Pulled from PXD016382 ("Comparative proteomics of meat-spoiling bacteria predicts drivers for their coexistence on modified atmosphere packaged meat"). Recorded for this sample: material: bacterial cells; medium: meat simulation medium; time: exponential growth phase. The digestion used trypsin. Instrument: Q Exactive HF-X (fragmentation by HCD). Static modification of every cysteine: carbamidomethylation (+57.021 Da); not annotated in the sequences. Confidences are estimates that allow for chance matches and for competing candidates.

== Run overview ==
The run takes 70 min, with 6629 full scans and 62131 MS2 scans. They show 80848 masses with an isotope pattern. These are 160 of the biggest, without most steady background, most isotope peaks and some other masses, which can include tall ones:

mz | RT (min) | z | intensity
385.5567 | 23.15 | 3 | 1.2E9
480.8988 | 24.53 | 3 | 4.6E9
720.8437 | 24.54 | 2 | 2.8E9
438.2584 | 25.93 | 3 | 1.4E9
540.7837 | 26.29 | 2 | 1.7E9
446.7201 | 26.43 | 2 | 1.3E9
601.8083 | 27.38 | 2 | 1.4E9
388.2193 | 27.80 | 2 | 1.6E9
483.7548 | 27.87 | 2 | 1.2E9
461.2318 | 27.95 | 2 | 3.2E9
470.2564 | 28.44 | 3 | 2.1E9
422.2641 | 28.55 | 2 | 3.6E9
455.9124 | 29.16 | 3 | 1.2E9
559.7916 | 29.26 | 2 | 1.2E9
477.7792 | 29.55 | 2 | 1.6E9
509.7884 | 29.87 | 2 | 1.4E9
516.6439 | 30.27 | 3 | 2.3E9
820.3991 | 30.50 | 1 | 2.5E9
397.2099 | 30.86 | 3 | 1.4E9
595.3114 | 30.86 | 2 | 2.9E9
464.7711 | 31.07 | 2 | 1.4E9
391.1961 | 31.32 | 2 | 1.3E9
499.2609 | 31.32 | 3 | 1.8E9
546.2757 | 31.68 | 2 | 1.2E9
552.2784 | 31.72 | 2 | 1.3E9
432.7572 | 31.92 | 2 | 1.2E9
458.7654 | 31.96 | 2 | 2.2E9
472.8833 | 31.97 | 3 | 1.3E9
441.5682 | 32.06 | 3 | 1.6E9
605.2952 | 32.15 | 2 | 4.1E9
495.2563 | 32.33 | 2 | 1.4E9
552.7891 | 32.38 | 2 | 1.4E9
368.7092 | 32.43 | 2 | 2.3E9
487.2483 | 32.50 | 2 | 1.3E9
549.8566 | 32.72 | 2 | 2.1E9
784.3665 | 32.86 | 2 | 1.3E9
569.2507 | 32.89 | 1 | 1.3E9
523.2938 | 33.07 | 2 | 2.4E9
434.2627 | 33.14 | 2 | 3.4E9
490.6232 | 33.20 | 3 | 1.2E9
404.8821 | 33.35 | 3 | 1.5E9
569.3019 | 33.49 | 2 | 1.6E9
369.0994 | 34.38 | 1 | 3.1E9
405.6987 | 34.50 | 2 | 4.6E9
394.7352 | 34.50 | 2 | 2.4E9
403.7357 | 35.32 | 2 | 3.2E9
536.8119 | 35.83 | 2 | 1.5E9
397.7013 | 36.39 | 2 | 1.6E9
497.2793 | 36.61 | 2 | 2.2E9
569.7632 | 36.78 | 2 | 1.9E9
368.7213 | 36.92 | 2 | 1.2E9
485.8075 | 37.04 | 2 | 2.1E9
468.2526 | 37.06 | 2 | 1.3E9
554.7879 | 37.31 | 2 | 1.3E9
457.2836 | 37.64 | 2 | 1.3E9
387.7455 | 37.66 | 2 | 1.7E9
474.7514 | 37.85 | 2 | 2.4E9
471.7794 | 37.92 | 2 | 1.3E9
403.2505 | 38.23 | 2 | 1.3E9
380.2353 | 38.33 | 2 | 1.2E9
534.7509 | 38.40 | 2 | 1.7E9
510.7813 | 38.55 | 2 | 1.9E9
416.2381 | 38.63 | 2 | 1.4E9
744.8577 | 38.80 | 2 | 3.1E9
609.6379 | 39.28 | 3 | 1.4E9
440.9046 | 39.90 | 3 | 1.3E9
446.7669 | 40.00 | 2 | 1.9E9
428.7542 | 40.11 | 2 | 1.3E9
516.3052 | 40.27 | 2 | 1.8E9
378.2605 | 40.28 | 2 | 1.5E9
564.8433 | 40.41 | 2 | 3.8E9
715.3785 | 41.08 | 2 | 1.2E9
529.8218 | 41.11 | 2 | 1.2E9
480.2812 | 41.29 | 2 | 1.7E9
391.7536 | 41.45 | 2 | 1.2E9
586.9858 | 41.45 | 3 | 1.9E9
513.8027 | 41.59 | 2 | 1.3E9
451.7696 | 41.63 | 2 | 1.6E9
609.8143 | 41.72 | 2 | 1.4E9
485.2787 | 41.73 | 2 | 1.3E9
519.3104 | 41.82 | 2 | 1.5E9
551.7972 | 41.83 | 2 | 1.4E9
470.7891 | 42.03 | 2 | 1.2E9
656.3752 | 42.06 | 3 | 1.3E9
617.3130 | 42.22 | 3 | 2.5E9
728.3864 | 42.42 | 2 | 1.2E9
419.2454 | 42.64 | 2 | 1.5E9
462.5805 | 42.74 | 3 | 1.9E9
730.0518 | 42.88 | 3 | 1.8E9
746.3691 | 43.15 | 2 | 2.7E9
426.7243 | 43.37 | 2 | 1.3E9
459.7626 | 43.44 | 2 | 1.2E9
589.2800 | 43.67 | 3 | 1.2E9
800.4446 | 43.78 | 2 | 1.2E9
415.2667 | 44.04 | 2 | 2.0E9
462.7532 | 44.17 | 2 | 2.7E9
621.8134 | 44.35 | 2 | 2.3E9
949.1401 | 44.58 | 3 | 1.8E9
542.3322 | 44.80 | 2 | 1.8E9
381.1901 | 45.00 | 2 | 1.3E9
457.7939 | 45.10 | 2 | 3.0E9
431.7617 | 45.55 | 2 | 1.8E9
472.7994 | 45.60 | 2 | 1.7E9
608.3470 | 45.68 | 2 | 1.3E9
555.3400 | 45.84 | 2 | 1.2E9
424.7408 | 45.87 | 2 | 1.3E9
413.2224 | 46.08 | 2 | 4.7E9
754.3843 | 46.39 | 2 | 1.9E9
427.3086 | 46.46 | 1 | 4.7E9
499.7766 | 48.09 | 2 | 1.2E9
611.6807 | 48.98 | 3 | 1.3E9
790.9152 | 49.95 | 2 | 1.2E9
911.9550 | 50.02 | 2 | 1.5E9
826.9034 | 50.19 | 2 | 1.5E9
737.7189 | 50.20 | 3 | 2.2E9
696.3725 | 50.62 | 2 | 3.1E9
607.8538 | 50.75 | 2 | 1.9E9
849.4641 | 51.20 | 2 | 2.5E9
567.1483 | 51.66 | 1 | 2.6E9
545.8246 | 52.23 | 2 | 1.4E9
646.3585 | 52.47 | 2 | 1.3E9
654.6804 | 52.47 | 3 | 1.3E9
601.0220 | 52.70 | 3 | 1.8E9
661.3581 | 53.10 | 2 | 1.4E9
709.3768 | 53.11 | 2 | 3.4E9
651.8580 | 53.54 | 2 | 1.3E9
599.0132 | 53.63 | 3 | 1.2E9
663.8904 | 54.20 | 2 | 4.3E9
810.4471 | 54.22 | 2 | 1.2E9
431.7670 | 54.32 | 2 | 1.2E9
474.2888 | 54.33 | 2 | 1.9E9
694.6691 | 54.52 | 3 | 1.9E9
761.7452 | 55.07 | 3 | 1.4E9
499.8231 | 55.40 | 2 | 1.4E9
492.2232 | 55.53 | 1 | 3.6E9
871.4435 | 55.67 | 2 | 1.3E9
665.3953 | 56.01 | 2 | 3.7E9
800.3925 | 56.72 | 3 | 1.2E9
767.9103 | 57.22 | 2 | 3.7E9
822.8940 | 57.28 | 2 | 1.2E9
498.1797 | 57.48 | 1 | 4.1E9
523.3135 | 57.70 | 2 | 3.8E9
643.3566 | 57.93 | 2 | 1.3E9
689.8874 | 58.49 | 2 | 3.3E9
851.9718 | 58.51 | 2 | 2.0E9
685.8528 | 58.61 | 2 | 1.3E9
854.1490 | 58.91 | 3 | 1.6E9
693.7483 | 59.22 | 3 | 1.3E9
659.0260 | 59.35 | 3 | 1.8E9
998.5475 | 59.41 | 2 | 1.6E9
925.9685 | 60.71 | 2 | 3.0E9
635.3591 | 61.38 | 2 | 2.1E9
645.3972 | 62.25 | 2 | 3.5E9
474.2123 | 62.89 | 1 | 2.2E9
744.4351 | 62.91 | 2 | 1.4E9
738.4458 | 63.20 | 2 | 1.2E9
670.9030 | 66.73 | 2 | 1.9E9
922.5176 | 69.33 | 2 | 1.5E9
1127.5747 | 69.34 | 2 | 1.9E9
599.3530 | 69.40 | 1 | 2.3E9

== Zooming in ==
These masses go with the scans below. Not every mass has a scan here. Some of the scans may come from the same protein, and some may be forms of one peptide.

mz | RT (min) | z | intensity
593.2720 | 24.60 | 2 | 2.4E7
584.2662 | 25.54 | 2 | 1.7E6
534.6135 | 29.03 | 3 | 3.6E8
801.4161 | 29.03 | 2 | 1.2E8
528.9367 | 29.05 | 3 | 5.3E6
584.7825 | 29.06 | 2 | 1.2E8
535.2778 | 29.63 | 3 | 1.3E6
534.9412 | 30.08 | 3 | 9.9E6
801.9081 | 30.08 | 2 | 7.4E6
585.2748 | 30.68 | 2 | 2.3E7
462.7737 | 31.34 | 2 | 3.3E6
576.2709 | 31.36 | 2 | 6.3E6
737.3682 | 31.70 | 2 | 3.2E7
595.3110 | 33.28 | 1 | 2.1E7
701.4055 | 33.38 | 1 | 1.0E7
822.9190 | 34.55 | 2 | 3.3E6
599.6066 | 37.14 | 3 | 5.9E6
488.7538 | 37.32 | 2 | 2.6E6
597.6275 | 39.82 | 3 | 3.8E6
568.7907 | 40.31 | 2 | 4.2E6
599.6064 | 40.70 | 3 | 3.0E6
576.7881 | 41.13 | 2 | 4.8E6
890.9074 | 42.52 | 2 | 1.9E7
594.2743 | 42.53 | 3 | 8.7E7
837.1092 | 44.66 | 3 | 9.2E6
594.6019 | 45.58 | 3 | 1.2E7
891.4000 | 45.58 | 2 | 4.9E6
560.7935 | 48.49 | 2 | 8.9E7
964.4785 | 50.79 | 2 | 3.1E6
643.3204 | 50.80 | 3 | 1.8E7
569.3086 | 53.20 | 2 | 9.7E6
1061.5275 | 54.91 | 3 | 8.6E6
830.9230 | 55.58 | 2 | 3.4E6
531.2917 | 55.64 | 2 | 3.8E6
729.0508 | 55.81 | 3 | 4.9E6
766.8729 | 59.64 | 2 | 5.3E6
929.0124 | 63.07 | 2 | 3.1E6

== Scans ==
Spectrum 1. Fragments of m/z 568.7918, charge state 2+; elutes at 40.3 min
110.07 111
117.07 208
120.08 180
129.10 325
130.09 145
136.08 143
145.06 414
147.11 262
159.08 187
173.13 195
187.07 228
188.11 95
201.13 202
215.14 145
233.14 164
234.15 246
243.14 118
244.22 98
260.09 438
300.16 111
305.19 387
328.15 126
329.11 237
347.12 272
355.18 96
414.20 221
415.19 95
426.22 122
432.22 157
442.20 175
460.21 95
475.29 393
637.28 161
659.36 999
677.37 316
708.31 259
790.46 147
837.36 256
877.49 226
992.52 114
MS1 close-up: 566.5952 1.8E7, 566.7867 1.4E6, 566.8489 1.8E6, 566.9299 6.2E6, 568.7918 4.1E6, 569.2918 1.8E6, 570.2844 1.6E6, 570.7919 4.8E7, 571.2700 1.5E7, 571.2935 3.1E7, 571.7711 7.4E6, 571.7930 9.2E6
Matches:
  SGDSLW(ox)GIASK (90%)
From: Peptidoglycan hydrolase (RAK27_15350, A0AAW9KA68)
Identified fragments: y6-H2O+ (659.36), b3+ (260.09), b2+ (145.06), y5+ (475.29), y3+ (305.19), y1-H2O+ (129.10), y6+ (677.37), b4+ (347.12), y1+ (147.11), y2+ (234.15), b4-H2O+ (329.11), y8+ (877.49), a2+ (117.07), int SL (201.13), int SL-CO (173.13), int AS (159.08), b5-H2O+ (442.20), a5+ (432.22), y7+ (790.46), y1-NH3+ (130.09), y9+ (992.52), b5+ (460.21)

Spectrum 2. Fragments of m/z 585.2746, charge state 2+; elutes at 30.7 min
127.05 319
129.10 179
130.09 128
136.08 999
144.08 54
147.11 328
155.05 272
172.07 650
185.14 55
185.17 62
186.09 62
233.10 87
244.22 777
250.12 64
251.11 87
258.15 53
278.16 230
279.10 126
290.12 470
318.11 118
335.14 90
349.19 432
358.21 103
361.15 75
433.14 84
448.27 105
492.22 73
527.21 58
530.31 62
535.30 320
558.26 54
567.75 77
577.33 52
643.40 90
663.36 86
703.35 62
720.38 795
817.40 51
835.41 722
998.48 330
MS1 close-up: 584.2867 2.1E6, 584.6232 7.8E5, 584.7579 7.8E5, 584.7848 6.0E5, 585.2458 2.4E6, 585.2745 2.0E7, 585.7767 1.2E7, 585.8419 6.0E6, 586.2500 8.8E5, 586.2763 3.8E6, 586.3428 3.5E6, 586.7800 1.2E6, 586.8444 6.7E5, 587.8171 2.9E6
Matches:
  GNYN(deam)GQSVAMK (99%)
From: Peptidoglycan hydrolase (RAK27_15350, A0AAW9KA68)
Identified fragments: imm(Y) (136.08), y7+ (720.38), y8+ (835.41), b2+ (172.07), y3+ (349.19), y9+ (998.48), y1+ (147.11), y5+ (535.30), b2-NH3+ (155.05), y2+ (278.16), y1-H2O+ (129.10), y1-NH3+ (130.09), int YN(deam) (279.10), b3-NH3+ (318.11), y4+ (448.27), b3+ (335.14), int YN(deam)-CO (251.11), y6+ (663.36), b4-NH3+ (433.14), y7-NH3+ (703.35), int GQ (186.09), a2+ (144.08), int SVA (258.15), y8-H2O+ (817.40)

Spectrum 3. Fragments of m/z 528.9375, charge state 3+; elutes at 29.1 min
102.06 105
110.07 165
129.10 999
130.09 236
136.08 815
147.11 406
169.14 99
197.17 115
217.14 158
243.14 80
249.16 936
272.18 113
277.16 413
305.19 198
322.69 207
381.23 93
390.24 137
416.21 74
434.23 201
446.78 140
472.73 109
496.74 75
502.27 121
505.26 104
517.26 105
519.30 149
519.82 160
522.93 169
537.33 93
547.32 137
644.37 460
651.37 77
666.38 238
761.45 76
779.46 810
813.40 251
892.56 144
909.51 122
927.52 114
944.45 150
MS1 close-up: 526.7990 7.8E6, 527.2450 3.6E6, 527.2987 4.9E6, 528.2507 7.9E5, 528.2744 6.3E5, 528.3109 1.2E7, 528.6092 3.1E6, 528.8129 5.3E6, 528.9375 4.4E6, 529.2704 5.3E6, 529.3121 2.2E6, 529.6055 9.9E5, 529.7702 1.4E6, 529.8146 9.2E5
Matches:
  KIEEN(-nh3)NETPIEGTK (20%)
  KIEENN(-nh3)ETPIEGTK (15%)
From: Peptidoglycan hydrolase (RAK27_15350, A0AAW9KA68), if the peptide is right
Identified fragments, assuming the first: y1-H2O+ (129.10), y6+ (644.37), y1+ (147.11), y1-NH3+ (130.09), y6++ (322.69), y4+ (434.23), y3+ (305.19), p-H2O+++ (522.93), y5+ (547.32), imm(E) (102.06)

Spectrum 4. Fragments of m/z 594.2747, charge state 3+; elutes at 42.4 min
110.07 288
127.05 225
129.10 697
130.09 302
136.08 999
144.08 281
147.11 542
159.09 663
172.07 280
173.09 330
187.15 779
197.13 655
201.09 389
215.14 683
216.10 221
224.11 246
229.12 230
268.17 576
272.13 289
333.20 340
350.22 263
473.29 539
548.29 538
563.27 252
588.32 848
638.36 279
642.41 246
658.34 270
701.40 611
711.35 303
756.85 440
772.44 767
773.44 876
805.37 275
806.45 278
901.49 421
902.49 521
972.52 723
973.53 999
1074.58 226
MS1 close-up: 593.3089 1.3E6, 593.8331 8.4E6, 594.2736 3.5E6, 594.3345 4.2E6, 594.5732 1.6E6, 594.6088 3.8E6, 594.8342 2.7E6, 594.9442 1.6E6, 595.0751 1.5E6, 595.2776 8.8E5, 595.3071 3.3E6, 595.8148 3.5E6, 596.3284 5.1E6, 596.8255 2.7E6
Matches:
  NGPSWNHNYYSGAWK (99%)
From: Peptidoglycan hydrolase (RAK27_15350, A0AAW9KA68)
Identified fragments: imm(Y) (136.08), y1-H2O+ (129.10), imm(W) (159.09), y1+ (147.11), y5+ (548.29), y12++ (756.85), y2+ (333.20), y6+ (711.35), y1-NH3+ (130.09), imm(H) (110.07), a2+ (144.08), b2+ (172.07), y13++ (805.37), y9++ (563.27), int SGA (216.10)
Likely co-fragmented peptide: LTAEAIDAGGIR, charge 2, m/z 593.83; its peaks: b2+ (215.14), y5+ (473.29), y6+ (588.32), y7+ (701.40), y8+ (772.44), y9+ (901.49), y10+ (972.52)

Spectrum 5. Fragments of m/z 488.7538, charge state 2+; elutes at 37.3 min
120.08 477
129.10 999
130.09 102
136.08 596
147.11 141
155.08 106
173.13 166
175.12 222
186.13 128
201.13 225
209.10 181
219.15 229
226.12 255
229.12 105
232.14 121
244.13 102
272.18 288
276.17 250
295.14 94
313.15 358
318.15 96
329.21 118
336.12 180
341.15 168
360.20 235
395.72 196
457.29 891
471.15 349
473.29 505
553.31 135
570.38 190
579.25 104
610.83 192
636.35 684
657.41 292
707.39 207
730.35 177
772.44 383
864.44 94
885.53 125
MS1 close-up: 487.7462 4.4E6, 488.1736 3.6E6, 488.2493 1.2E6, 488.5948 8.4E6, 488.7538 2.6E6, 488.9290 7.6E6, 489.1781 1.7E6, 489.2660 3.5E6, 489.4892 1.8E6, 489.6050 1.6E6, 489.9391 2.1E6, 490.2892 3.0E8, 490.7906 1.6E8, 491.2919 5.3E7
Matches:
  DAT(-h2o)AYLQGR (65%)
  D(-h2o)ATAYLQGR (20%)
From: Peptidoglycan hydrolase (RAK27_15350, A0AAW9KA68)
Identified fragments, assuming the first: y5+ (636.35), imm(Y) (136.08), y4+ (473.29), a4+ (313.15), int AT(-h2o)A (226.12), y3+ (360.20), y1+ (175.12), y6+ (707.39), y7++ (395.72), b4+ (341.15), y2+ (232.14), int T(-h2o)AY (318.15)

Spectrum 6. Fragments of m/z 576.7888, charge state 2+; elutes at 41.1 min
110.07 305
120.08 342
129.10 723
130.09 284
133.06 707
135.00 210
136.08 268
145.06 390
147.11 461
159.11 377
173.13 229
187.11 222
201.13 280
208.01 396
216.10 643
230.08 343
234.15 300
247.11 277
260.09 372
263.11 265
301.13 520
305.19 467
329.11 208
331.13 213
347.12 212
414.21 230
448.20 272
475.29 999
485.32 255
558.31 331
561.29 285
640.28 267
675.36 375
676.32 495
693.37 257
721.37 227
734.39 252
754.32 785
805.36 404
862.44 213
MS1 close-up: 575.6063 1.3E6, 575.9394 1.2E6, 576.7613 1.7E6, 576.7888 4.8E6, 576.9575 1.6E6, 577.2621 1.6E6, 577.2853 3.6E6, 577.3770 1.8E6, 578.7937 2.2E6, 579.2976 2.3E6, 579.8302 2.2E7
Compared with scan 1, this peptide measures about 15.99 Da heavier. Shared peaks include scan 1's b2+, b3+, b4+, y1+, y2+, y3+ and y5+. Shifted by that mass: scan 1's y6+ to 693.37.
Matches:
  SGDSLW(diox)GIASK (90%)
From: Peptidoglycan hydrolase (RAK27_15350, A0AAW9KA68)
Identified fragments: y5+ (475.29), y1-H2O+ (129.10), y3+ (305.19), y1+ (147.11), b2+ (145.06), y6-H2O+ (675.36), b3+ (260.09), y2+ (234.15), y1-NH3+ (130.09), y6+ (693.37), b4+ (347.12), b4-H2O+ (329.11)

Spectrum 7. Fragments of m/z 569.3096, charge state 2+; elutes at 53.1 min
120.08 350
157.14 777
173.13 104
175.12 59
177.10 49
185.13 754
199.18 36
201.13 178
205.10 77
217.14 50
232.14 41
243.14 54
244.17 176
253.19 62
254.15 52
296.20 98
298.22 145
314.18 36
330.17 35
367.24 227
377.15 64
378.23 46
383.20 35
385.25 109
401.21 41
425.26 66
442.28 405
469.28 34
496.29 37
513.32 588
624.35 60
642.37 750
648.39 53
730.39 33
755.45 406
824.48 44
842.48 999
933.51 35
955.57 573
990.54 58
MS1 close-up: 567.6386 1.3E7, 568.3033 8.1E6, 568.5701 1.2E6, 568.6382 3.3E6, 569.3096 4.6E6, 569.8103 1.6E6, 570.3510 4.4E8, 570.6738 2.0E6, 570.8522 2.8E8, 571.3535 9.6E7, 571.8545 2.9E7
Matches:
  FGGDISAFVPK (90%)
From: Phosphopantetheine adenylyltransferase (coaD, A0AAW9K3B9)
Identified fragments: imm(F) (120.08), y2+ (244.17), b2+ (205.10), b4+ (377.15), y10+ (990.54), a2+ (177.10), y9+ (933.51)

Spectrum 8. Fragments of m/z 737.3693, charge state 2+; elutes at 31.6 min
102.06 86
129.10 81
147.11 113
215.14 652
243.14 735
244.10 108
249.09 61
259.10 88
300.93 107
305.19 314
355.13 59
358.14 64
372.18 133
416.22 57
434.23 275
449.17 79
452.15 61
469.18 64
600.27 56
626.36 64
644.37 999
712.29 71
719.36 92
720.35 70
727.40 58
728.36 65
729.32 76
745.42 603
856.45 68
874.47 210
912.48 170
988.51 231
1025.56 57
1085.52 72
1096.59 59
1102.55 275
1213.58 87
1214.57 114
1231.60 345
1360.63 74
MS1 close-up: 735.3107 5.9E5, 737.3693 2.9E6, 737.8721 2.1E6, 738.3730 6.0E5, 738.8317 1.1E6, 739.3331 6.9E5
Matches:
  IEENNETPIEGTK (99%)
From: Peptidoglycan hydrolase (RAK27_15350, A0AAW9KA68)
Identified fragments: y6+ (644.37), b2+ (243.14), a2+ (215.14), y7+ (745.42), y11+ (1231.60), y3+ (305.19), y4+ (434.23), y10+ (1102.55), y9+ (988.51), y8+ (874.47), b3+ (372.18), y11-NH3+ (1214.57), y1+ (147.11), int EN (244.10), int EE (259.10), y11-H2O+ (1213.58), imm(E) (102.06), y1-H2O+ (129.10), y12+ (1360.63), y10-NH3+ (1085.52), b6-NH3+ (712.29), y8-H2O+ (856.45), p-H2O++ (728.36), y6-H2O+ (626.36), int ENN (358.14), y4-H2O+ (416.22), b5+ (600.27)

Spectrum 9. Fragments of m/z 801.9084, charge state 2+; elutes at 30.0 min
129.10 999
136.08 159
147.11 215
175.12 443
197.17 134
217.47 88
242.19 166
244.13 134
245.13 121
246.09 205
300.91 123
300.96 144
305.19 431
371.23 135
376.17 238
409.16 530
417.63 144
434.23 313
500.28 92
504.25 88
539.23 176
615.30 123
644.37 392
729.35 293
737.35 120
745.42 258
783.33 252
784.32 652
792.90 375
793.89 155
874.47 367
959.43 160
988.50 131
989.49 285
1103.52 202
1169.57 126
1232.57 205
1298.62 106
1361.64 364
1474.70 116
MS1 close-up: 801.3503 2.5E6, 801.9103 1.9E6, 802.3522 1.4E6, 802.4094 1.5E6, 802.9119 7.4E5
Compared with scan 8, this peptide measures about 129.08 Da heavier. Recurring here: scan 8's y1+, y3+, y4+, y6+, y7+, y8+ and y9+. Moved by the same mass: that scan's b5+ to 729.35 (b6+ here).
Matches:
  KIEEN(deam)NETPIEGTK (60%)
  KIEENN(deam)ETPIEGTK (35%)
From: Peptidoglycan hydrolase (RAK27_15350, A0AAW9KA68)
Identified fragments, assuming the first: y1-H2O+ (129.10), y3+ (305.19), y6+ (644.37), p-H2O++ (792.90), y8+ (874.47), y12+ (1361.64), y4+ (434.23), b6+ (729.35), y7+ (745.42), y1+ (147.11), y11+ (1232.57), y10+ (1103.52), b2+ (242.19), b8+ (959.43), b3+ (371.23), y9+ (988.50), b10+ (1169.57), b5+ (615.30), y13+ (1474.70), b11+ (1298.62), b4+ (500.28)

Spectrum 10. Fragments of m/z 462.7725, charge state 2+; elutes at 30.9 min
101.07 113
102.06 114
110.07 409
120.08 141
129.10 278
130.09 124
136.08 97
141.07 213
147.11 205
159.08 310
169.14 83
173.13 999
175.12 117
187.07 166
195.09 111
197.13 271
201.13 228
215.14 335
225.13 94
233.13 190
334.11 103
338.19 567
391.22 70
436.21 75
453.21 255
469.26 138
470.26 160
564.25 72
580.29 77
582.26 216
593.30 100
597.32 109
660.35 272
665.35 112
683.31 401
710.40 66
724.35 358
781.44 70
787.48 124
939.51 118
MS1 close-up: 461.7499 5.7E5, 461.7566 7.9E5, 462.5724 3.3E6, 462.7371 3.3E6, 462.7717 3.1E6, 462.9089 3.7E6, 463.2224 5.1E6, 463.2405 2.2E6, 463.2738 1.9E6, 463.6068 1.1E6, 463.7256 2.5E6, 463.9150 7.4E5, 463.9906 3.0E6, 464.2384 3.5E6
Matches:
  HGVSVANLK (90%)
From: Peptidoglycan hydrolase (RAK27_15350, A0AAW9KA68)
Identified fragments: imm(H) (110.07), y1+ (147.11), y8+ (787.48), y1-NH3+ (130.09), b7+ (665.35)

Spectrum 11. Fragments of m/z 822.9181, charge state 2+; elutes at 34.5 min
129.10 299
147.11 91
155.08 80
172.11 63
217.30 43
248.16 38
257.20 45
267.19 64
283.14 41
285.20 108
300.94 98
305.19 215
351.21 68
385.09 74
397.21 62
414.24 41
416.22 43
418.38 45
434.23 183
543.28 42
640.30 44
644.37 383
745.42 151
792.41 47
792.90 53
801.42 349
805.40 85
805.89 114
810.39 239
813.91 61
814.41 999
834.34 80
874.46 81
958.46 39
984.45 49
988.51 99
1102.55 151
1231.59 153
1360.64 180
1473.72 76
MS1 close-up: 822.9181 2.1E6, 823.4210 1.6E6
Against scan 8, this peptide measures about 171.10 Da heavier. The peaks in common include that scan's y4+, y6+, y7+, y8+, y9+, y10+, y11+ and y12+. Shifted by that mass: scan 8's b2+ to 414.24 (b3+ here), b3+ to 543.28 (b4+ here).
Matches:
  (carb)-KIEENNETPIEGTK (90%)
From: Peptidoglycan hydrolase (RAK27_15350, A0AAW9KA68)
Identified fragments: p-NH3++ (814.41), y6+ (644.37), y1-H2O+ (129.10), y3+ (305.19), y4+ (434.23), y12+ (1360.64), y11+ (1231.59), y7+ (745.42), y10+ (1102.55), b2+ (285.20), y9+ (988.51), y1+ (147.11), y8+ (874.46), y13+ (1473.72), b2-H2O+ (267.19), b1+ (172.11), b3-NH3+ (397.21), p-H2O++ (813.91), b8-NH3+ (984.45), a2+ (257.20), b5-NH3+ (640.30), y4-H2O+ (416.22), b4+ (543.28), b3+ (414.24), y2+ (248.16)

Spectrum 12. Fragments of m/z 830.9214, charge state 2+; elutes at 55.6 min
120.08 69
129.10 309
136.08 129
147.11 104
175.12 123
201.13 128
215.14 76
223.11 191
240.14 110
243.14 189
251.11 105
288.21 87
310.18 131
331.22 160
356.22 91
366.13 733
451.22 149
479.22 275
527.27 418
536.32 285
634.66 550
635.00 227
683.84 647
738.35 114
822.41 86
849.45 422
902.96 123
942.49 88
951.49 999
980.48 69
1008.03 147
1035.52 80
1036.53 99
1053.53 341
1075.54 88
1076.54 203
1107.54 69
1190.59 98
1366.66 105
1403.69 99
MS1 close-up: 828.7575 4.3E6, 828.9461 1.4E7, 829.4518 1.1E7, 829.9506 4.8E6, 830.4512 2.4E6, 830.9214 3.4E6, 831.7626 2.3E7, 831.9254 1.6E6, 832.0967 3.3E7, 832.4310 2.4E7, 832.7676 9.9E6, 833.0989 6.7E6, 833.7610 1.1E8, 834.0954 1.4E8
Matches:
  KEYDESLLELMYK (90%)
From: YaaL family protein (RAK27_12065, A0AAW9K4B4)
Identified fragments: y2+ (310.18), imm(Y) (136.08), b2-H2O+ (240.14), y1+ (147.11), y11+ (1403.69), p-NH3++ (822.41), b9+ (1107.54)

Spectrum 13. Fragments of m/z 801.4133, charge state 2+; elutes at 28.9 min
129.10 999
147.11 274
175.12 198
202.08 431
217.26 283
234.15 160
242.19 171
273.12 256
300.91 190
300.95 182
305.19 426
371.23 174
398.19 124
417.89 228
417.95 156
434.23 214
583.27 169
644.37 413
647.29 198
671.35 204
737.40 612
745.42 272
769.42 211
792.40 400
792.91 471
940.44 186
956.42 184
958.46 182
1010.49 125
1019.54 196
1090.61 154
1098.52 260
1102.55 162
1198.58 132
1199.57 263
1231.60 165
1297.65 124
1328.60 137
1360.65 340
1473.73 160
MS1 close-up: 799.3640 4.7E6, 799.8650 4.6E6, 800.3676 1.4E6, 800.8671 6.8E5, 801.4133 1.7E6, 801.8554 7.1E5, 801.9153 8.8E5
Against scan 11, this peptide measures about 43.01 Da lighter. Shared peaks include scan 11's y3+, y4+, y6+, y7+, y10+, y11+, y12+ and y13+. Shifted by that mass: scan 11's b2+ to 242.19, b3+ to 371.23.
Matches:
  KIEENNETPIEGTK (99%)
From: Peptidoglycan hydrolase (RAK27_15350, A0AAW9KA68)
Identified fragments: y1-H2O+ (129.10), p-NH3++ (792.91), y3+ (305.19), y6+ (644.37), p-H2O++ (792.40), y12+ (1360.65), y1+ (147.11), y7+ (745.42), y4+ (434.23), b8-H2O+ (940.44), b8+ (958.46), b3+ (371.23), b2+ (242.19), y11+ (1231.60), y10+ (1102.55), y13+ (1473.73), b11+ (1297.65)

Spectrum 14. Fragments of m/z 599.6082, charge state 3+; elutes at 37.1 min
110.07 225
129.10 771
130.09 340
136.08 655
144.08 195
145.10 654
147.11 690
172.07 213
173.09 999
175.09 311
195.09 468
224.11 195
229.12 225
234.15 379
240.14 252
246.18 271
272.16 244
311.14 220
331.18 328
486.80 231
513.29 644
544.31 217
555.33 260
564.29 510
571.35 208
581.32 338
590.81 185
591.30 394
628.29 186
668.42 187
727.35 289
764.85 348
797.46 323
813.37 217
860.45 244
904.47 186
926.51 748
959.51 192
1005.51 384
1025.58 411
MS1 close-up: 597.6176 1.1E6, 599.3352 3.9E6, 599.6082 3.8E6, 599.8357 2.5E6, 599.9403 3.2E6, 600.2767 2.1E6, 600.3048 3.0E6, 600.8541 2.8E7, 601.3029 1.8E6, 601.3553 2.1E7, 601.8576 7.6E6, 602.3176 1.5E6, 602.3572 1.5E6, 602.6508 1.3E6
Matches:
  NGPSWNHNYYSGAW(ox)K (40%)
From: Peptidoglycan hydrolase (RAK27_15350, A0AAW9KA68), if the peptide is right
Identified fragments: y1-H2O+ (129.10), y1+ (147.11), imm(Y) (136.08), y5+ (564.29), y12++ (764.85), y1-NH3+ (130.09), y2-H2O+ (331.18), y6+ (727.35), imm(H) (110.07), y13++ (813.37), b2+ (172.07), a2+ (144.08), y10++ (628.29)

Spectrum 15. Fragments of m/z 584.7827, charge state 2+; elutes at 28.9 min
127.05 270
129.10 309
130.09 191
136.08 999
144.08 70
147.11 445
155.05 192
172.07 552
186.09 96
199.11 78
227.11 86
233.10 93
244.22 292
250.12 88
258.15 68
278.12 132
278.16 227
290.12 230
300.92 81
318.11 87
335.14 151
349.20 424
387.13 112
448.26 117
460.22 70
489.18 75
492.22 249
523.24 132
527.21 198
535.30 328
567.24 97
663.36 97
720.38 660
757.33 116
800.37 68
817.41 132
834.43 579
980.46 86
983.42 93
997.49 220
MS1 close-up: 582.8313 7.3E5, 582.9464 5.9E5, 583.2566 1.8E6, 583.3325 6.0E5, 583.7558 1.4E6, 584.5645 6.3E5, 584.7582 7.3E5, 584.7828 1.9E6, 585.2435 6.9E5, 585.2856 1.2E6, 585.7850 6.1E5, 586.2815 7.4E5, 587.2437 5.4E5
Compared with scan 2, the neutral mass is about 0.98 Da lighter. The peaks in common include that scan's b3+, y1+, y2+, y3+, y4+, y5+, y6+ and y7+. Shifted by that mass: scan 2's y8+ to 834.43, y9+ to 997.49.
Matches:
  GNYNGQSVAMK (99%)
From: Peptidoglycan hydrolase (RAK27_15350, A0AAW9KA68)
Identified fragments: imm(Y) (136.08), y7+ (720.38), y8+ (834.43), b2+ (172.07), y1+ (147.11), y3+ (349.20), y5+ (535.30), y1-H2O+ (129.10), y2+ (278.16), y9+ (997.49), b2-NH3+ (155.05), y1-NH3+ (130.09), b3+ (335.14), int NY (278.12), y4+ (448.26), y6+ (663.36), int GQ (186.09), int NY-CO (250.12), b3-NH3+ (318.11), y9-NH3+ (980.46), b5-NH3+ (489.18), a2+ (144.08), int SVA (258.15)

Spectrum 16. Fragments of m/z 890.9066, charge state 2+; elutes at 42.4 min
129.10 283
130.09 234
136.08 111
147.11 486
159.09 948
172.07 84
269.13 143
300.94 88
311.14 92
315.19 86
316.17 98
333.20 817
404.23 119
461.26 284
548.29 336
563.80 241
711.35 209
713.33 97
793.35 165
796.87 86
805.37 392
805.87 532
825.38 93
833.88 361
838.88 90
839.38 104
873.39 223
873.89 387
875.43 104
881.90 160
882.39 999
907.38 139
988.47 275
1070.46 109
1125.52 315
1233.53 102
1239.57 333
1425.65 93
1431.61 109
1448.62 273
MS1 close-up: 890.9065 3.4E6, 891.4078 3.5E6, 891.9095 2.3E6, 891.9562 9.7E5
The same neutral mass as scan 4, at another charge and at about the same time. The peaks in common include that scan's b2+, y1+, y2+, y5+, y6+ and y13++.
Matches:
  NGPSWNHNYYSGAWK (99%)
From: Peptidoglycan hydrolase (RAK27_15350, A0AAW9KA68)
Identified fragments: p-NH3++ (882.39), imm(W) (159.09), y2+ (333.20), y13++ 13C (805.87), y1+ (147.11), y13++ (805.37), y14++ (833.88), y5+ (548.29), y10+ (1239.57), y9+ (1125.52), y4+ (461.26), y1-H2O+ (129.10), y8+ (988.47), b13+ (1448.62), y1-NH3+ (130.09), y6+ (711.35), b7+ (793.35), p-H2O++ (881.90), b3+ (269.13), b8+ (907.38), y3+ (404.23), imm(Y) (136.08), b9+ (1070.46), b10+ (1233.53), y2-NH3+ (316.17), y11++ (713.33), y14-NH3++ (825.38), y11+ (1425.65), y2-H2O+ (315.19), b2+ (172.07)

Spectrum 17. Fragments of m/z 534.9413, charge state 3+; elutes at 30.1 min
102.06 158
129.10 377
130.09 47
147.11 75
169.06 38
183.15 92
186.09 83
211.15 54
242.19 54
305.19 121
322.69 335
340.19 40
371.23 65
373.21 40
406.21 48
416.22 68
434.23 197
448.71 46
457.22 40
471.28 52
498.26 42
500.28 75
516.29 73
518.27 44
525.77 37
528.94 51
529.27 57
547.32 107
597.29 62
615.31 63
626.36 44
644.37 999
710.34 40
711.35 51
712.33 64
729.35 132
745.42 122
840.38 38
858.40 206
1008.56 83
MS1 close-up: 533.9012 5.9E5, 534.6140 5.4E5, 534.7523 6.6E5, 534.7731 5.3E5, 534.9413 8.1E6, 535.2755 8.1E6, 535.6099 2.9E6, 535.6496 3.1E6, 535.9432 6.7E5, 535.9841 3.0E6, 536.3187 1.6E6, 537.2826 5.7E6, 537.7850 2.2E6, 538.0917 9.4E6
Compared with scan 13, this peptide measures about 0.99 Da heavier. The peaks in common include scan 13's b2+, b3+, y1+, y3+, y4+, y6+ and y7+.
Matches:
  KIEEN(deam)NETPIEGTK (85%)
  KIEENN(deam)ETPIEGTK (10%)
From: Peptidoglycan hydrolase (RAK27_15350, A0AAW9KA68)
Identified fragments, assuming the first: y6+ (644.37), y1-H2O+ (129.10), y6++ (322.69), b7+ (858.40), y4+ (434.23), imm(E) (102.06), b6+ (729.35), y7+ (745.42), y3+ (305.19), y5+ (547.32), int PI-CO (183.15), y1+ (147.11), b4+ (500.28), y4-H2O+ (416.22), b3+ (371.23), b6-NH3+ (712.33), b5+ (615.31), b5-H2O+ (597.29), p-NH3+++ (529.27), int PI (211.15), b2+ (242.19), b6-H2O+ (711.35), p-H2O+++ (528.94), y1-NH3+ (130.09), y6-H2O+ (626.36), int PIEGT (498.26), int PIE (340.19), y7++ (373.21), b7-H2O+ (840.38)

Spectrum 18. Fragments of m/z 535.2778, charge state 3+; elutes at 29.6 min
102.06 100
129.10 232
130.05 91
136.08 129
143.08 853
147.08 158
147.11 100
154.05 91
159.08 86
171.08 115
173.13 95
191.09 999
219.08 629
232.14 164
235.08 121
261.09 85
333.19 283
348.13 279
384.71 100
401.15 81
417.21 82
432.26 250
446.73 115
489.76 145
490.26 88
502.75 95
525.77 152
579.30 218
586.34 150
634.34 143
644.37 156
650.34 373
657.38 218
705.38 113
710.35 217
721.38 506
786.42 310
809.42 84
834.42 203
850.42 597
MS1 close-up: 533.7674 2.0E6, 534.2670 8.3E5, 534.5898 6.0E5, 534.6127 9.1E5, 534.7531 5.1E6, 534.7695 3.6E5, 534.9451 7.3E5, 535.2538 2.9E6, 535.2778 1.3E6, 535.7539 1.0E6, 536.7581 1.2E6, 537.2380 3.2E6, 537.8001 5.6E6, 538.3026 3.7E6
Matches:
  KIEENN(deam)ETPIEGTK at M+1 (15%)
  KIEENNETPIEGTK at M+2 (15%)
  KIEEN(deam)NETPIEGTK at M+1 (15%)
From: Peptidoglycan hydrolase (RAK27_15350, A0AAW9KA68), if the peptide is right
Identified fragments, assuming the first: y6+ (644.37), y1+ (147.11)

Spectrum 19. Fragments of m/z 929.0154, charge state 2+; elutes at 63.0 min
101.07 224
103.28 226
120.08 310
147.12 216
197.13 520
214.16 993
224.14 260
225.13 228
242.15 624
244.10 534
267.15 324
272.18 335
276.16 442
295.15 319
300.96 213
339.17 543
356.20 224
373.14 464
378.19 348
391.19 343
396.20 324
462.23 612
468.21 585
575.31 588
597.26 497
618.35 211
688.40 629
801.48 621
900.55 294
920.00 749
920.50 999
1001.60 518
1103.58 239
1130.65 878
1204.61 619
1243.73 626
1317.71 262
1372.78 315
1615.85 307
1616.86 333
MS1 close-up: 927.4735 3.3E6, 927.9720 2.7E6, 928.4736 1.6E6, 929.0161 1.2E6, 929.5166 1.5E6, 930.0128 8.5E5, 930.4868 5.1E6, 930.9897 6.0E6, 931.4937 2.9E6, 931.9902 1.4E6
Matches:
  QLNEEIETVILLADEK (90%)
From: Phosphopantetheine adenylyltransferase (coaD, A0AAW9K3B9)
Identified fragments: p-NH3++ (920.50), a2+ (214.16), y10+ (1130.65), p-H2O++ (920.00), y6+ (688.40), y11+ (1243.73), b2+ (242.15), y7+ (801.48), y4+ (462.23), y5+ (575.31), b4-NH3+ (468.21), b3-NH3+ (339.17), int NE (244.10), y9+ (1001.60), b5-NH3+ (597.26), int NEE (373.14), y2+ (276.16), y3+ (391.19), y14+ 13C (1616.86), y12+ (1372.78), y14+ (1615.85), y8+ (900.55), b2-H2O+ (224.14), b2-NH3+ (225.13), a1+ (101.07), b3+ (356.20), y1+ (147.12)

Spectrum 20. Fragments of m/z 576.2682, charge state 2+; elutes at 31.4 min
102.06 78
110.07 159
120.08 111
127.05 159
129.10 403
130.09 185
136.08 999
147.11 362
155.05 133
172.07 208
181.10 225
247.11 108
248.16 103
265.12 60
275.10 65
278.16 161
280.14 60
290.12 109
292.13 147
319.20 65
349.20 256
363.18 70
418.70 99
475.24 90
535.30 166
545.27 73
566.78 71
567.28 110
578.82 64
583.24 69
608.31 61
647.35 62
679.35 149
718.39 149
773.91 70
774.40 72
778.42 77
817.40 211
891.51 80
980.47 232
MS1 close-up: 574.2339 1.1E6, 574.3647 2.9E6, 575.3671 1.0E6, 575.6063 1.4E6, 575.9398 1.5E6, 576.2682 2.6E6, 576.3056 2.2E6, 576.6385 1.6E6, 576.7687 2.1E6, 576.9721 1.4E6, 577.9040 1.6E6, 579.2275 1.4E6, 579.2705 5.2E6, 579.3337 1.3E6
Matches:
  GNYN(-nh3)GQSVAMK (50%)
  GNYNGQ(-nh3)SVAMK (25%)
From: Peptidoglycan hydrolase (RAK27_15350, A0AAW9KA68), if the peptide is right
Identified fragments, assuming the first: imm(Y) (136.08), y1-H2O+ (129.10), y1+ (147.11), y3+ (349.20), y9+ (980.47), y8+ (817.40), b2+ (172.07), y1-NH3+ (130.09), y5+ (535.30), y2+ (278.16), b2-NH3+ (155.05)

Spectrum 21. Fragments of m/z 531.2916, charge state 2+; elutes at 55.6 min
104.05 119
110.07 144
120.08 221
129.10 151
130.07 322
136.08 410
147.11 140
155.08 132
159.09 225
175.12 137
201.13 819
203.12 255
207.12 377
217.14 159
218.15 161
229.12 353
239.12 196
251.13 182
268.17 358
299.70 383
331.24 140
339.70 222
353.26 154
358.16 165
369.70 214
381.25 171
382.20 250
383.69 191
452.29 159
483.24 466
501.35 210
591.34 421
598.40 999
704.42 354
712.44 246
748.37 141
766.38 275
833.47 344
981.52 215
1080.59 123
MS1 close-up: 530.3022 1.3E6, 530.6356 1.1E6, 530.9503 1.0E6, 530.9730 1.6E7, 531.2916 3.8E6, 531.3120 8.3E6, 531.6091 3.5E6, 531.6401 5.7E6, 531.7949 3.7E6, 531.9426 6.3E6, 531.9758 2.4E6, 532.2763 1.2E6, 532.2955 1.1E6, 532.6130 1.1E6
Matches:
  DLEITAMIR (90%)
From: Phosphopantetheine adenylyltransferase (coaD, A0AAW9K3B9)
Identified fragments: a2+ (201.13), y5+ (591.34), y6+ (704.42), b2+ (229.12), y7+ (833.47), b3+ (358.16), y1+ (175.12), imm(M) (104.05)
Likely co-fragmented peptide: MIHTPWLNPGLLAK, charge 3, m/z 530.97; its peaks: y1+ (147.11), y2+ (218.15), y3+ (331.24), b3+ (382.20), b4+ (483.24), y5+ (501.35), y6+ (598.40), y7+ (712.44), b6+ (766.38)

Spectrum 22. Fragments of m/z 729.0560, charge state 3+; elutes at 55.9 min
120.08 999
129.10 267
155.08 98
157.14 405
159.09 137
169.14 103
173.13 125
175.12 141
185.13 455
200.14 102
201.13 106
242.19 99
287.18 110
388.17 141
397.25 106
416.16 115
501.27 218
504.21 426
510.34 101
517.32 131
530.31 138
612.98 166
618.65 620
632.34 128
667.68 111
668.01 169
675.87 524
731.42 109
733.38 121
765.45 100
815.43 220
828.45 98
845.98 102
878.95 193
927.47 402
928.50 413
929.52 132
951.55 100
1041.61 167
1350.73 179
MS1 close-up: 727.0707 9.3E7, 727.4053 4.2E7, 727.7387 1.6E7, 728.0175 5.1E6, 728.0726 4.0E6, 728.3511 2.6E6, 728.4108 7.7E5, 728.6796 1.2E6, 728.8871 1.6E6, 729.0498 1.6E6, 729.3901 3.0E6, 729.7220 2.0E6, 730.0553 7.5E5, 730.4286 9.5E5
Matches:
  ALFPGSFDPLTNGHVDTIQR (90%)
From: Phosphopantetheine adenylyltransferase (coaD, A0AAW9K3B9)
Identified fragments: imm(F) (120.08), y17+++ (618.65), y12++ (675.87), b2+ (185.13), int PGSFD (504.21), a2+ (157.14), y17++ (927.47), y16++ (878.95), y12+ (1350.73), y18+++ 13C (668.01), y1+ (175.12), y4+ (517.32), y5+ (632.34), y13++ (733.38), y18+++ (667.68), y6+ (731.42), int PG (155.08)

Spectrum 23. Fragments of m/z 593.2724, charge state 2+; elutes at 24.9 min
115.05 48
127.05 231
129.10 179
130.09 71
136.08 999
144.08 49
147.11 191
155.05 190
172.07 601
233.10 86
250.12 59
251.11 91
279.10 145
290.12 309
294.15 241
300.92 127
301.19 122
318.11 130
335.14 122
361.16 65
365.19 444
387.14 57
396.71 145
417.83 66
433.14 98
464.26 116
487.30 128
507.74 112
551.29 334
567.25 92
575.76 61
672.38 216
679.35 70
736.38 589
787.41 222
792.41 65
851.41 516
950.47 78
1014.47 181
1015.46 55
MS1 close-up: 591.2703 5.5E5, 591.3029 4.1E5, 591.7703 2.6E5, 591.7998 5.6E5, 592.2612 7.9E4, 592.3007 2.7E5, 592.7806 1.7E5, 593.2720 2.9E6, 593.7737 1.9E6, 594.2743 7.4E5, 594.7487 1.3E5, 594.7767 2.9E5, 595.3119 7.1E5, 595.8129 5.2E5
Compared with scan 2, the neutral mass is about 16.00 Da heavier. Shared peaks include that scan's b2+, b3+ and y1+. Shifted by that mass: that scan's y2+ to 294.15, y3+ to 365.19, y4+ to 464.26, y5+ to 551.29, y6+ to 679.35.
Matches:
  GNYN(deam)GQSVAM(ox)K (99%)
From: Peptidoglycan hydrolase (RAK27_15350, A0AAW9KA68)
Identified fragments: imm(Y) (136.08), b2+ (172.07), y7+ (736.38), y8+ (851.41), y3+ (365.19), y5+ (551.29), y2+ (294.15), y8-CH4SO+ (787.41), y7-CH4SO+ (672.38), y1+ (147.11), b2-NH3+ (155.05), y9+ (1014.47), y1-H2O+ (129.10), int YN(deam) (279.10), b3-NH3+ (318.11), y5-CH4SO+ (487.30), b3+ (335.14), y3-CH4SO+ (301.19), y4+ (464.26), y9++ (507.74), b4-NH3+ (433.14), int YN(deam)-CO (251.11), y9-CH4SO+ (950.47), y1-NH3+ (130.09), y6+ (679.35), a2+ (144.08)

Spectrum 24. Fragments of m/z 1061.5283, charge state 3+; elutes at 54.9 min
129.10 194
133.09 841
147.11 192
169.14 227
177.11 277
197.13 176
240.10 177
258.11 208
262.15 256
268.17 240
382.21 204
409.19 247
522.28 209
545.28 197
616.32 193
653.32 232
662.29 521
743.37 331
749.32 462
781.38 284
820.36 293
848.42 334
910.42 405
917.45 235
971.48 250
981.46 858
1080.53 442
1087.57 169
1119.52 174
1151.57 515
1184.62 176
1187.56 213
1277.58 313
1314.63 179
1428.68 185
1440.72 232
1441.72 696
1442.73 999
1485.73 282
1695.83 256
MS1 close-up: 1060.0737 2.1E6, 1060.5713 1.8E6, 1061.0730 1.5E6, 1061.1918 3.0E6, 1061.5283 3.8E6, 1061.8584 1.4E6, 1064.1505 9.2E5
Matches:
  EEVKEQDISEVQAPVANYAVAEQMLM(ox)SR at M+2 (98%)
From: Peptidoglycan hydrolase (RAK27_15350, A0AAW9KA68)
Identified fragments: y8+ (981.46), y10+ (1151.57), y9+ (1080.53), y7+ (910.42), y15++ (848.42), b6+ (743.37), y6+ (781.38), b13+ (1485.73), y2+ (262.15), y15+ (1695.83), b8+ (971.48), y3+ (409.19), int APV (268.17), y5+ (653.32), int PV-CO (169.14), b10+ (1187.56), y4+ (522.28), int EQ (258.11), int PVAN (382.21), int PVANY (545.28), int PVANYA (616.32), y12+ (1428.68), y11+ (1314.63), int EQ-H2O (240.10), int PV (197.13), y10-CH4SO+ (1087.57)

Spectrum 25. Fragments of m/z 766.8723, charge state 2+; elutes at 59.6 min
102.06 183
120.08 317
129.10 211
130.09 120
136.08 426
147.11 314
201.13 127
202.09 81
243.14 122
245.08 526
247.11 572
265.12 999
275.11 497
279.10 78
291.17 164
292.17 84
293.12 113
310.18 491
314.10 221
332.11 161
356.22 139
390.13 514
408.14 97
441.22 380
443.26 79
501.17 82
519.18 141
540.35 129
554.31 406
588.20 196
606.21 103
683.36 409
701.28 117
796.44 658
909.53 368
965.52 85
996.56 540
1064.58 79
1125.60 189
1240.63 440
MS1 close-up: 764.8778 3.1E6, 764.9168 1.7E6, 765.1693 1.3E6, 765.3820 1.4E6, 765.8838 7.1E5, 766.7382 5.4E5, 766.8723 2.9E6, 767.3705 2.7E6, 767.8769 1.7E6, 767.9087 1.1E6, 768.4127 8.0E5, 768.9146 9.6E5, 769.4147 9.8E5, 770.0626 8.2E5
Matches:
  EYDESLLELMYK (99%)
From: YaaL family protein (RAK27_12065, A0AAW9K4B4)
Identified fragments: a2+ (265.12), y6+ (796.44), y8+ (996.56), int DE (245.08), b3-H2O+ (390.13), b2-H2O+ (275.11), y2+ (310.18), y10+ (1240.63), imm(Y) (136.08), y5+ (683.36), y4+ (554.31), y3+ (441.22), y7+ (909.53), y1+ (147.11), int DES-H2O (314.10), y1-H2O+ (129.10), y9+ (1125.60), a1+ (102.06), int DES (332.11), b4-H2O+ (519.18), int LLE (356.22), int SL (201.13), int LE (243.14), y1-NH3+ (130.09), b2+ (293.12), b5-H2O+ (606.21), b3+ (408.14), int ESLL (443.26), int YD (279.10)

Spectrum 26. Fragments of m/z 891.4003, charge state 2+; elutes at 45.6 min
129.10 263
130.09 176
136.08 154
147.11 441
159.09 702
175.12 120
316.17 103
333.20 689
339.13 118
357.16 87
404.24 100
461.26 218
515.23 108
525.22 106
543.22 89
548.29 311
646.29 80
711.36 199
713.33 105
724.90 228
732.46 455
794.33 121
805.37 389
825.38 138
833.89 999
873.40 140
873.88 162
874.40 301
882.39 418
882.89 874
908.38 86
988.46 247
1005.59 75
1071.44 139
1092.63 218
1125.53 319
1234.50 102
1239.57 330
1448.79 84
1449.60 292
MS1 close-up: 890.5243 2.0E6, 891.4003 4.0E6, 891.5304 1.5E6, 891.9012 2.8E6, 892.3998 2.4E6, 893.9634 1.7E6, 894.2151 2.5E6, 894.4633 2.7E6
Against scan 4, this peptide measures about 0.98 Da heavier. The peaks in common include that scan's y1+, y2+, y5+, y6+ and y13++.
Matches:
  N(deam)GPSWNHNYYSGAWK (99%)
From: Peptidoglycan hydrolase (RAK27_15350, A0AAW9KA68)
Identified fragments: y14++ (833.89), p-NH3++ (882.89), imm(W) (159.09), y2+ (333.20), y1+ (147.11), p-H2O++ (882.39), y13++ (805.37), y10+ (1239.57), y9+ (1125.53), y5+ (548.29), b13+ (1449.60), y1-H2O+ (129.10), y8+ (988.46), y4+ (461.26), y6+ (711.36), y1-NH3+ (130.09), imm(Y) (136.08), b9+ (1071.44), y14-NH3++ (825.38), b7+ (794.33), b4-H2O+ (339.13), a5+ (515.23), b5-H2O+ (525.22), y11++ (713.33), y2-NH3+ (316.17), b10+ (1234.50), y3+ (404.24), b5+ (543.22), b8+ (908.38)

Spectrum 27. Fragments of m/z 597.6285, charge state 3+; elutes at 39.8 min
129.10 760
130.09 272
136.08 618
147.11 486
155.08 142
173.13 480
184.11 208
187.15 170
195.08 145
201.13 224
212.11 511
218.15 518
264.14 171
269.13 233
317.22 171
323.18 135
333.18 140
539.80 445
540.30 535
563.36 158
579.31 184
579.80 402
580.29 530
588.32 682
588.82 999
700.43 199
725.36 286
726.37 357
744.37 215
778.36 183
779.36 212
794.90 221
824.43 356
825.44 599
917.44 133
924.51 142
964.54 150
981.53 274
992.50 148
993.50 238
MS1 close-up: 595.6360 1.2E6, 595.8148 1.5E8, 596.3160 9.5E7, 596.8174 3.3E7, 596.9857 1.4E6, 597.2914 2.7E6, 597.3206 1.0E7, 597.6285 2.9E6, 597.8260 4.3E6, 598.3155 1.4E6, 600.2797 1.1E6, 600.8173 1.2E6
Matches:
  SNTSSYRDATAYLQGR at M+1 (50%)
From: Peptidoglycan hydrolase (RAK27_15350, A0AAW9KA68), if the peptide is right
Identified fragments: imm(Y) (136.08), y14++ (794.90), y13++ (744.37), b7-H2O+ 13C (779.36), b7-H2O+ (778.36)

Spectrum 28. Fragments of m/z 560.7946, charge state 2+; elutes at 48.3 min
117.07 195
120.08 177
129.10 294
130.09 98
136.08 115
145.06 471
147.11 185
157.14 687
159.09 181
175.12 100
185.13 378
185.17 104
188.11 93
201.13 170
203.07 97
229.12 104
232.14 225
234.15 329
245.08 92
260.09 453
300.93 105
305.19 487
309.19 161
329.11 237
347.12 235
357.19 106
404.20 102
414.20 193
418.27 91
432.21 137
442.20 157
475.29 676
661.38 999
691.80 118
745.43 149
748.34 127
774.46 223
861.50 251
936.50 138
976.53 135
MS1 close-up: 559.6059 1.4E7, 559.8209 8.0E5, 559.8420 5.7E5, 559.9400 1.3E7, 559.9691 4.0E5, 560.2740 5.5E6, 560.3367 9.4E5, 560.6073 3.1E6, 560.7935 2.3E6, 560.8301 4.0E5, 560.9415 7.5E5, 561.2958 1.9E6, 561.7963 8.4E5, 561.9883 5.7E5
Against scan 1, this peptide measures about 15.99 Da lighter. Recurring here: that scan's b2+, b3+, b4+, y1+, y2+, y3+ and y5+. Moved by the same mass: scan 1's y6+ to 661.38, y7+ to 774.46, y8+ to 861.50, y9+ to 976.53.
Matches:
  SGDSLWGIASK (99%)
From: Peptidoglycan hydrolase (RAK27_15350, A0AAW9KA68)
Identified fragments: y6+ (661.38), int IA-CO (157.14), y5+ (475.29), y3+ (305.19), b2+ (145.06), b3+ (260.09), int IA (185.13), y2+ (234.15), y1-H2O+ (129.10), y8+ (861.50), b4-H2O+ (329.11), b4+ (347.12), y7+ (774.46), a2+ (117.07), y1+ (147.11), imm(W) (159.09), int SL (201.13), b5-H2O+ (442.20), y9+ (976.53), int LWG (357.19), y1-NH3+ (130.09), int DS (203.07), y4+ (418.27)

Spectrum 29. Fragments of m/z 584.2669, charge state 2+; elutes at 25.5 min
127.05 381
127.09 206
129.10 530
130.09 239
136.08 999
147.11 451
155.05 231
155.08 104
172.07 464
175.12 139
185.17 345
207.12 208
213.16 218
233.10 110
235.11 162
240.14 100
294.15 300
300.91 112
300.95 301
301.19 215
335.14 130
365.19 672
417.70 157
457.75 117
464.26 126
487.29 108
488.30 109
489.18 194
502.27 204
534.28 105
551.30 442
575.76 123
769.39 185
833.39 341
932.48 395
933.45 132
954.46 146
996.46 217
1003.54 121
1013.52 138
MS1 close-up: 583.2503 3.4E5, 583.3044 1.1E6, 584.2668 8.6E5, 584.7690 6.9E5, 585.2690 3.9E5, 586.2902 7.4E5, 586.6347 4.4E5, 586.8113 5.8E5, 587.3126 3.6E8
Matches:
  GNYN(-nh3)GQSVAM(ox)K (45%)
  GNYNGQ(-nh3)SVAM(ox)K (25%)
From: Peptidoglycan hydrolase (RAK27_15350, A0AAW9KA68), if the peptide is right
Identified fragments, assuming the first: imm(Y) (136.08), y3+ (365.19), y1-H2O+ (129.10), b2+ (172.07), y1+ (147.11), y5+ (551.30), y8+ (833.39), y2+ (294.15), y1-NH3+ (130.09), b2-NH3+ (155.05), y9+ (996.46), y3-CH4SO+ (301.19), b5+ (489.18), y8-CH4SO+ (769.39), b3+ (335.14), y4+ (464.26), p-NH3++ (575.76), y5-CH4SO+ (487.29)

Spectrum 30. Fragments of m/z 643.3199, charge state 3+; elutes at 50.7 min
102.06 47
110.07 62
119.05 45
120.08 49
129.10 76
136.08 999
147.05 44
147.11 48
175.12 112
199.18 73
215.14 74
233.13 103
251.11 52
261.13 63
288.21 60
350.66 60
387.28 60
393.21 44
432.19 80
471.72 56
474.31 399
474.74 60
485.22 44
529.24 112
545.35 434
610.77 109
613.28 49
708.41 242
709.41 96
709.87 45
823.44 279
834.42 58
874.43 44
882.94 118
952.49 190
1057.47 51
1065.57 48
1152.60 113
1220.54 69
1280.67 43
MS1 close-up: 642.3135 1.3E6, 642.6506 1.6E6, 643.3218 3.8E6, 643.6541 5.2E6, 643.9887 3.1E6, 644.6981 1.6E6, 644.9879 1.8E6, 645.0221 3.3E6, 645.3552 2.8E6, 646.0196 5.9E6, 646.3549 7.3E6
Matches:
  YPSYHQSLEDYASVLR (99%)
From: Peptidoglycan hydrolase (RAK27_15350, A0AAW9KA68)
Identified fragments: imm(Y) (136.08), y5+ (545.35), y4+ (474.31), y7+ (823.44), y6+ (708.41), y8+ (952.49), y15++ (882.94), y10+ (1152.60), y1+ (175.12), b10++ (610.77), a2+ (233.13), b7++ (432.19), b10+ (1220.54), b2+ (261.13), imm(H) (110.07), y2+ (288.21), y3+ (387.28), y14++ (834.42), int SY (251.11), int PSYHQ (613.28), y9+ (1065.57), imm(E) (102.06), y15-NH3++ (874.43), int PSYH (485.22), y11+ (1280.67)

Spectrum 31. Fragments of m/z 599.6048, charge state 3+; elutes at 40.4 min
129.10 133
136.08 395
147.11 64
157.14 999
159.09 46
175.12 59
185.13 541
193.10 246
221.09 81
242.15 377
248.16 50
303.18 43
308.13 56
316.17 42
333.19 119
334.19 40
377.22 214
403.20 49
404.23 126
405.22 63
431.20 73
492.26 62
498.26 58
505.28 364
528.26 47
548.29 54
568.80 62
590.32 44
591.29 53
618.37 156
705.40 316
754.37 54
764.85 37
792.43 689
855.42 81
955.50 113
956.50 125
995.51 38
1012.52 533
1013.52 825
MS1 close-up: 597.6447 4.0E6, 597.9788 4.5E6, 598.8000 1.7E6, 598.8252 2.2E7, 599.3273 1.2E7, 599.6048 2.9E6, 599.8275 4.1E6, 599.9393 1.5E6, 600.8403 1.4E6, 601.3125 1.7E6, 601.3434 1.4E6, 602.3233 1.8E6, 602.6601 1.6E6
Matches:
  NGPSW(ox)NHNYYSGAWK (35%)
From: Peptidoglycan hydrolase (RAK27_15350, A0AAW9KA68), if the peptide is right
Identified fragments: imm(Y) (136.08), y1-H2O+ (129.10), y3+ (404.23), y2+ (333.19), y1+ (147.11), y5+ (548.29), imm(W) (159.09), y2-NH3+ (316.17), y12++ (764.85)

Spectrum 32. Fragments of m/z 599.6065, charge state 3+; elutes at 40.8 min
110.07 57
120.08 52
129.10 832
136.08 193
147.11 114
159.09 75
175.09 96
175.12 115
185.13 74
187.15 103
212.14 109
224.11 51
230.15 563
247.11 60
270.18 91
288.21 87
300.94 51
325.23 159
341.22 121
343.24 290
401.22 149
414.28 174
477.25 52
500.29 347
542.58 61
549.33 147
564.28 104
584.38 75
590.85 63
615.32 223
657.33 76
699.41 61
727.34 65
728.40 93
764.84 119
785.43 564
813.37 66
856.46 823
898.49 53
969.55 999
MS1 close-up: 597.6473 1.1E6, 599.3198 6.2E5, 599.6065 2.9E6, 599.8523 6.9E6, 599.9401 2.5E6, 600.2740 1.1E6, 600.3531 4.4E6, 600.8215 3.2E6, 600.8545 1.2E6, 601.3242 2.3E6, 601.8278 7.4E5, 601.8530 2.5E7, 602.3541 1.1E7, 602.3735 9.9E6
Matches:
  NGPSWNHNYYSGAW(ox)K (40%)
From: Peptidoglycan hydrolase (RAK27_15350, A0AAW9KA68), if the peptide is right
Identified fragments: y1-H2O+ (129.10), imm(Y) (136.08), y12++ (764.84), y1+ (147.11), y5+ (564.28), imm(W) (159.09), y13++ (813.37), y6+ (727.34), y13+++ (542.58), imm(H) (110.07), y4+ (477.25)

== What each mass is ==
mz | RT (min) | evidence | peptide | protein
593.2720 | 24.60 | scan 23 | GNYN(deam)GQSVAM(ox)K | Peptidoglycan hydrolase (A0AAW9KA68)
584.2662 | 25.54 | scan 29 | GNYN(-nh3)GQSVAM(ox)K (only a guess) | Peptidoglycan hydrolase (A0AAW9KA68), if the peptide is right
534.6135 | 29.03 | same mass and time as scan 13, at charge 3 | KIEENNETPIEGTK | Peptidoglycan hydrolase (A0AAW9KA68)
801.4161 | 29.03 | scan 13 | KIEENNETPIEGTK | Peptidoglycan hydrolase (A0AAW9KA68)
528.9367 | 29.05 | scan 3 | KIEEN(-nh3)NETPIEGTK (only a guess) | Peptidoglycan hydrolase (A0AAW9KA68), if the peptide is right
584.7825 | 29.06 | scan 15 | GNYNGQSVAMK | Peptidoglycan hydrolase (A0AAW9KA68)
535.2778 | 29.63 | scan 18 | KIEENN(deam)ETPIEGTK at M+1 (only a guess) | Peptidoglycan hydrolase (A0AAW9KA68), if the peptide is right
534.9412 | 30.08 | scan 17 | KIEEN(deam)NETPIEGTK (site uncertain) | Peptidoglycan hydrolase (A0AAW9KA68)
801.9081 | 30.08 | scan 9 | KIEEN(deam)NETPIEGTK (site uncertain) | Peptidoglycan hydrolase (A0AAW9KA68)
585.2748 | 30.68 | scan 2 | GNYN(deam)GQSVAMK | Peptidoglycan hydrolase (A0AAW9KA68)
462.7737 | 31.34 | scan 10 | HGVSVANLK | Peptidoglycan hydrolase (A0AAW9KA68)
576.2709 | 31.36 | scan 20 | GNYN(-nh3)GQSVAMK (only a guess) | Peptidoglycan hydrolase (A0AAW9KA68), if the peptide is right
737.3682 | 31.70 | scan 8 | IEENNETPIEGTK | Peptidoglycan hydrolase (A0AAW9KA68)
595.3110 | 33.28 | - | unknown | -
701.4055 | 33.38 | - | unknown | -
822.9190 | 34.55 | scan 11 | (carb)-KIEENNETPIEGTK | Peptidoglycan hydrolase (A0AAW9KA68)
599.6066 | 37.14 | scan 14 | NGPSWNHNYYSGAW(ox)K (only a guess) | Peptidoglycan hydrolase (A0AAW9KA68), if the peptide is right
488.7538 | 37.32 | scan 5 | DAT(-h2o)AYLQGR (site uncertain) | Peptidoglycan hydrolase (A0AAW9KA68)
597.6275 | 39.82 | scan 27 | SNTSSYRDATAYLQGR at M+1 (uncertain) | Peptidoglycan hydrolase (A0AAW9KA68), if the peptide is right
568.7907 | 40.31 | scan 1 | SGDSLW(ox)GIASK | Peptidoglycan hydrolase (A0AAW9KA68)
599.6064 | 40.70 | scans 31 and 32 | NGPSWNHNYYSGAW(ox)K (only a guess) | Peptidoglycan hydrolase (A0AAW9KA68), if the peptide is right
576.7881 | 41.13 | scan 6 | SGDSLW(diox)GIASK | Peptidoglycan hydrolase (A0AAW9KA68)
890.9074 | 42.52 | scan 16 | NGPSWNHNYYSGAWK | Peptidoglycan hydrolase (A0AAW9KA68)
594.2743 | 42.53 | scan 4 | NGPSWNHNYYSGAWK | Peptidoglycan hydrolase (A0AAW9KA68)
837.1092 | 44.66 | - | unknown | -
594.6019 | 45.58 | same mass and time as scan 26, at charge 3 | N(deam)GPSWNHNYYSGAWK | Peptidoglycan hydrolase (A0AAW9KA68)
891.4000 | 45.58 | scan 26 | N(deam)GPSWNHNYYSGAWK | Peptidoglycan hydrolase (A0AAW9KA68)
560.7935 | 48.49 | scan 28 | SGDSLWGIASK | Peptidoglycan hydrolase (A0AAW9KA68)
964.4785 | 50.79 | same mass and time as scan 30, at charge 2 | YPSYHQSLEDYASVLR | Peptidoglycan hydrolase (A0AAW9KA68)
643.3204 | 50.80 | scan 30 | YPSYHQSLEDYASVLR | Peptidoglycan hydrolase (A0AAW9KA68)
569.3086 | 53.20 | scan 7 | FGGDISAFVPK | coaD
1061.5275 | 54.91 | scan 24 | EEVKEQDISEVQAPVANYAVAEQMLM(ox)SR at M+2 | Peptidoglycan hydrolase (A0AAW9KA68)
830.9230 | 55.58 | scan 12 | KEYDESLLELMYK | YaaL family protein (A0AAW9K4B4)
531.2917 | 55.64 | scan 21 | DLEITAMIR | coaD
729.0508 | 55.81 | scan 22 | ALFPGSFDPLTNGHVDTIQR | coaD
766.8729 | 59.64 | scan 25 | EYDESLLELMYK | YaaL family protein (A0AAW9K4B4)
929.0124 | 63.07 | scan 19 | QLNEEIETVILLADEK | coaD

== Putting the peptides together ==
- Scans 1, 2, 4, 5, 6, 8, 9, 10, 11, 13, 15, 16, 17, 23, 24, 26, 28 and 30: 9 peptides of Peptidoglycan hydrolase (RAK27_15350, A0AAW9KA68). These scans cover residues 65-78, 135-162, 219-229, 249-279, 287-295 and 354-373 of its 809 residues. Scans 3, 14, 18, 20, 27, 29, 31 and 32 may belong here too.
- Scans 7, 19, 21 and 22: 4 peptides of Phosphopantetheine adenylyltransferase (coaD, A0AAW9K3B9). These scans cover residues 5-24, 81-89, 109-124 and 139-149 of its 163 residues.
- Scans 12 and 25: 2 peptides of YaaL family protein (RAK27_12065, A0AAW9K4B4). These scans cover residues 13-25 of its 76 residues.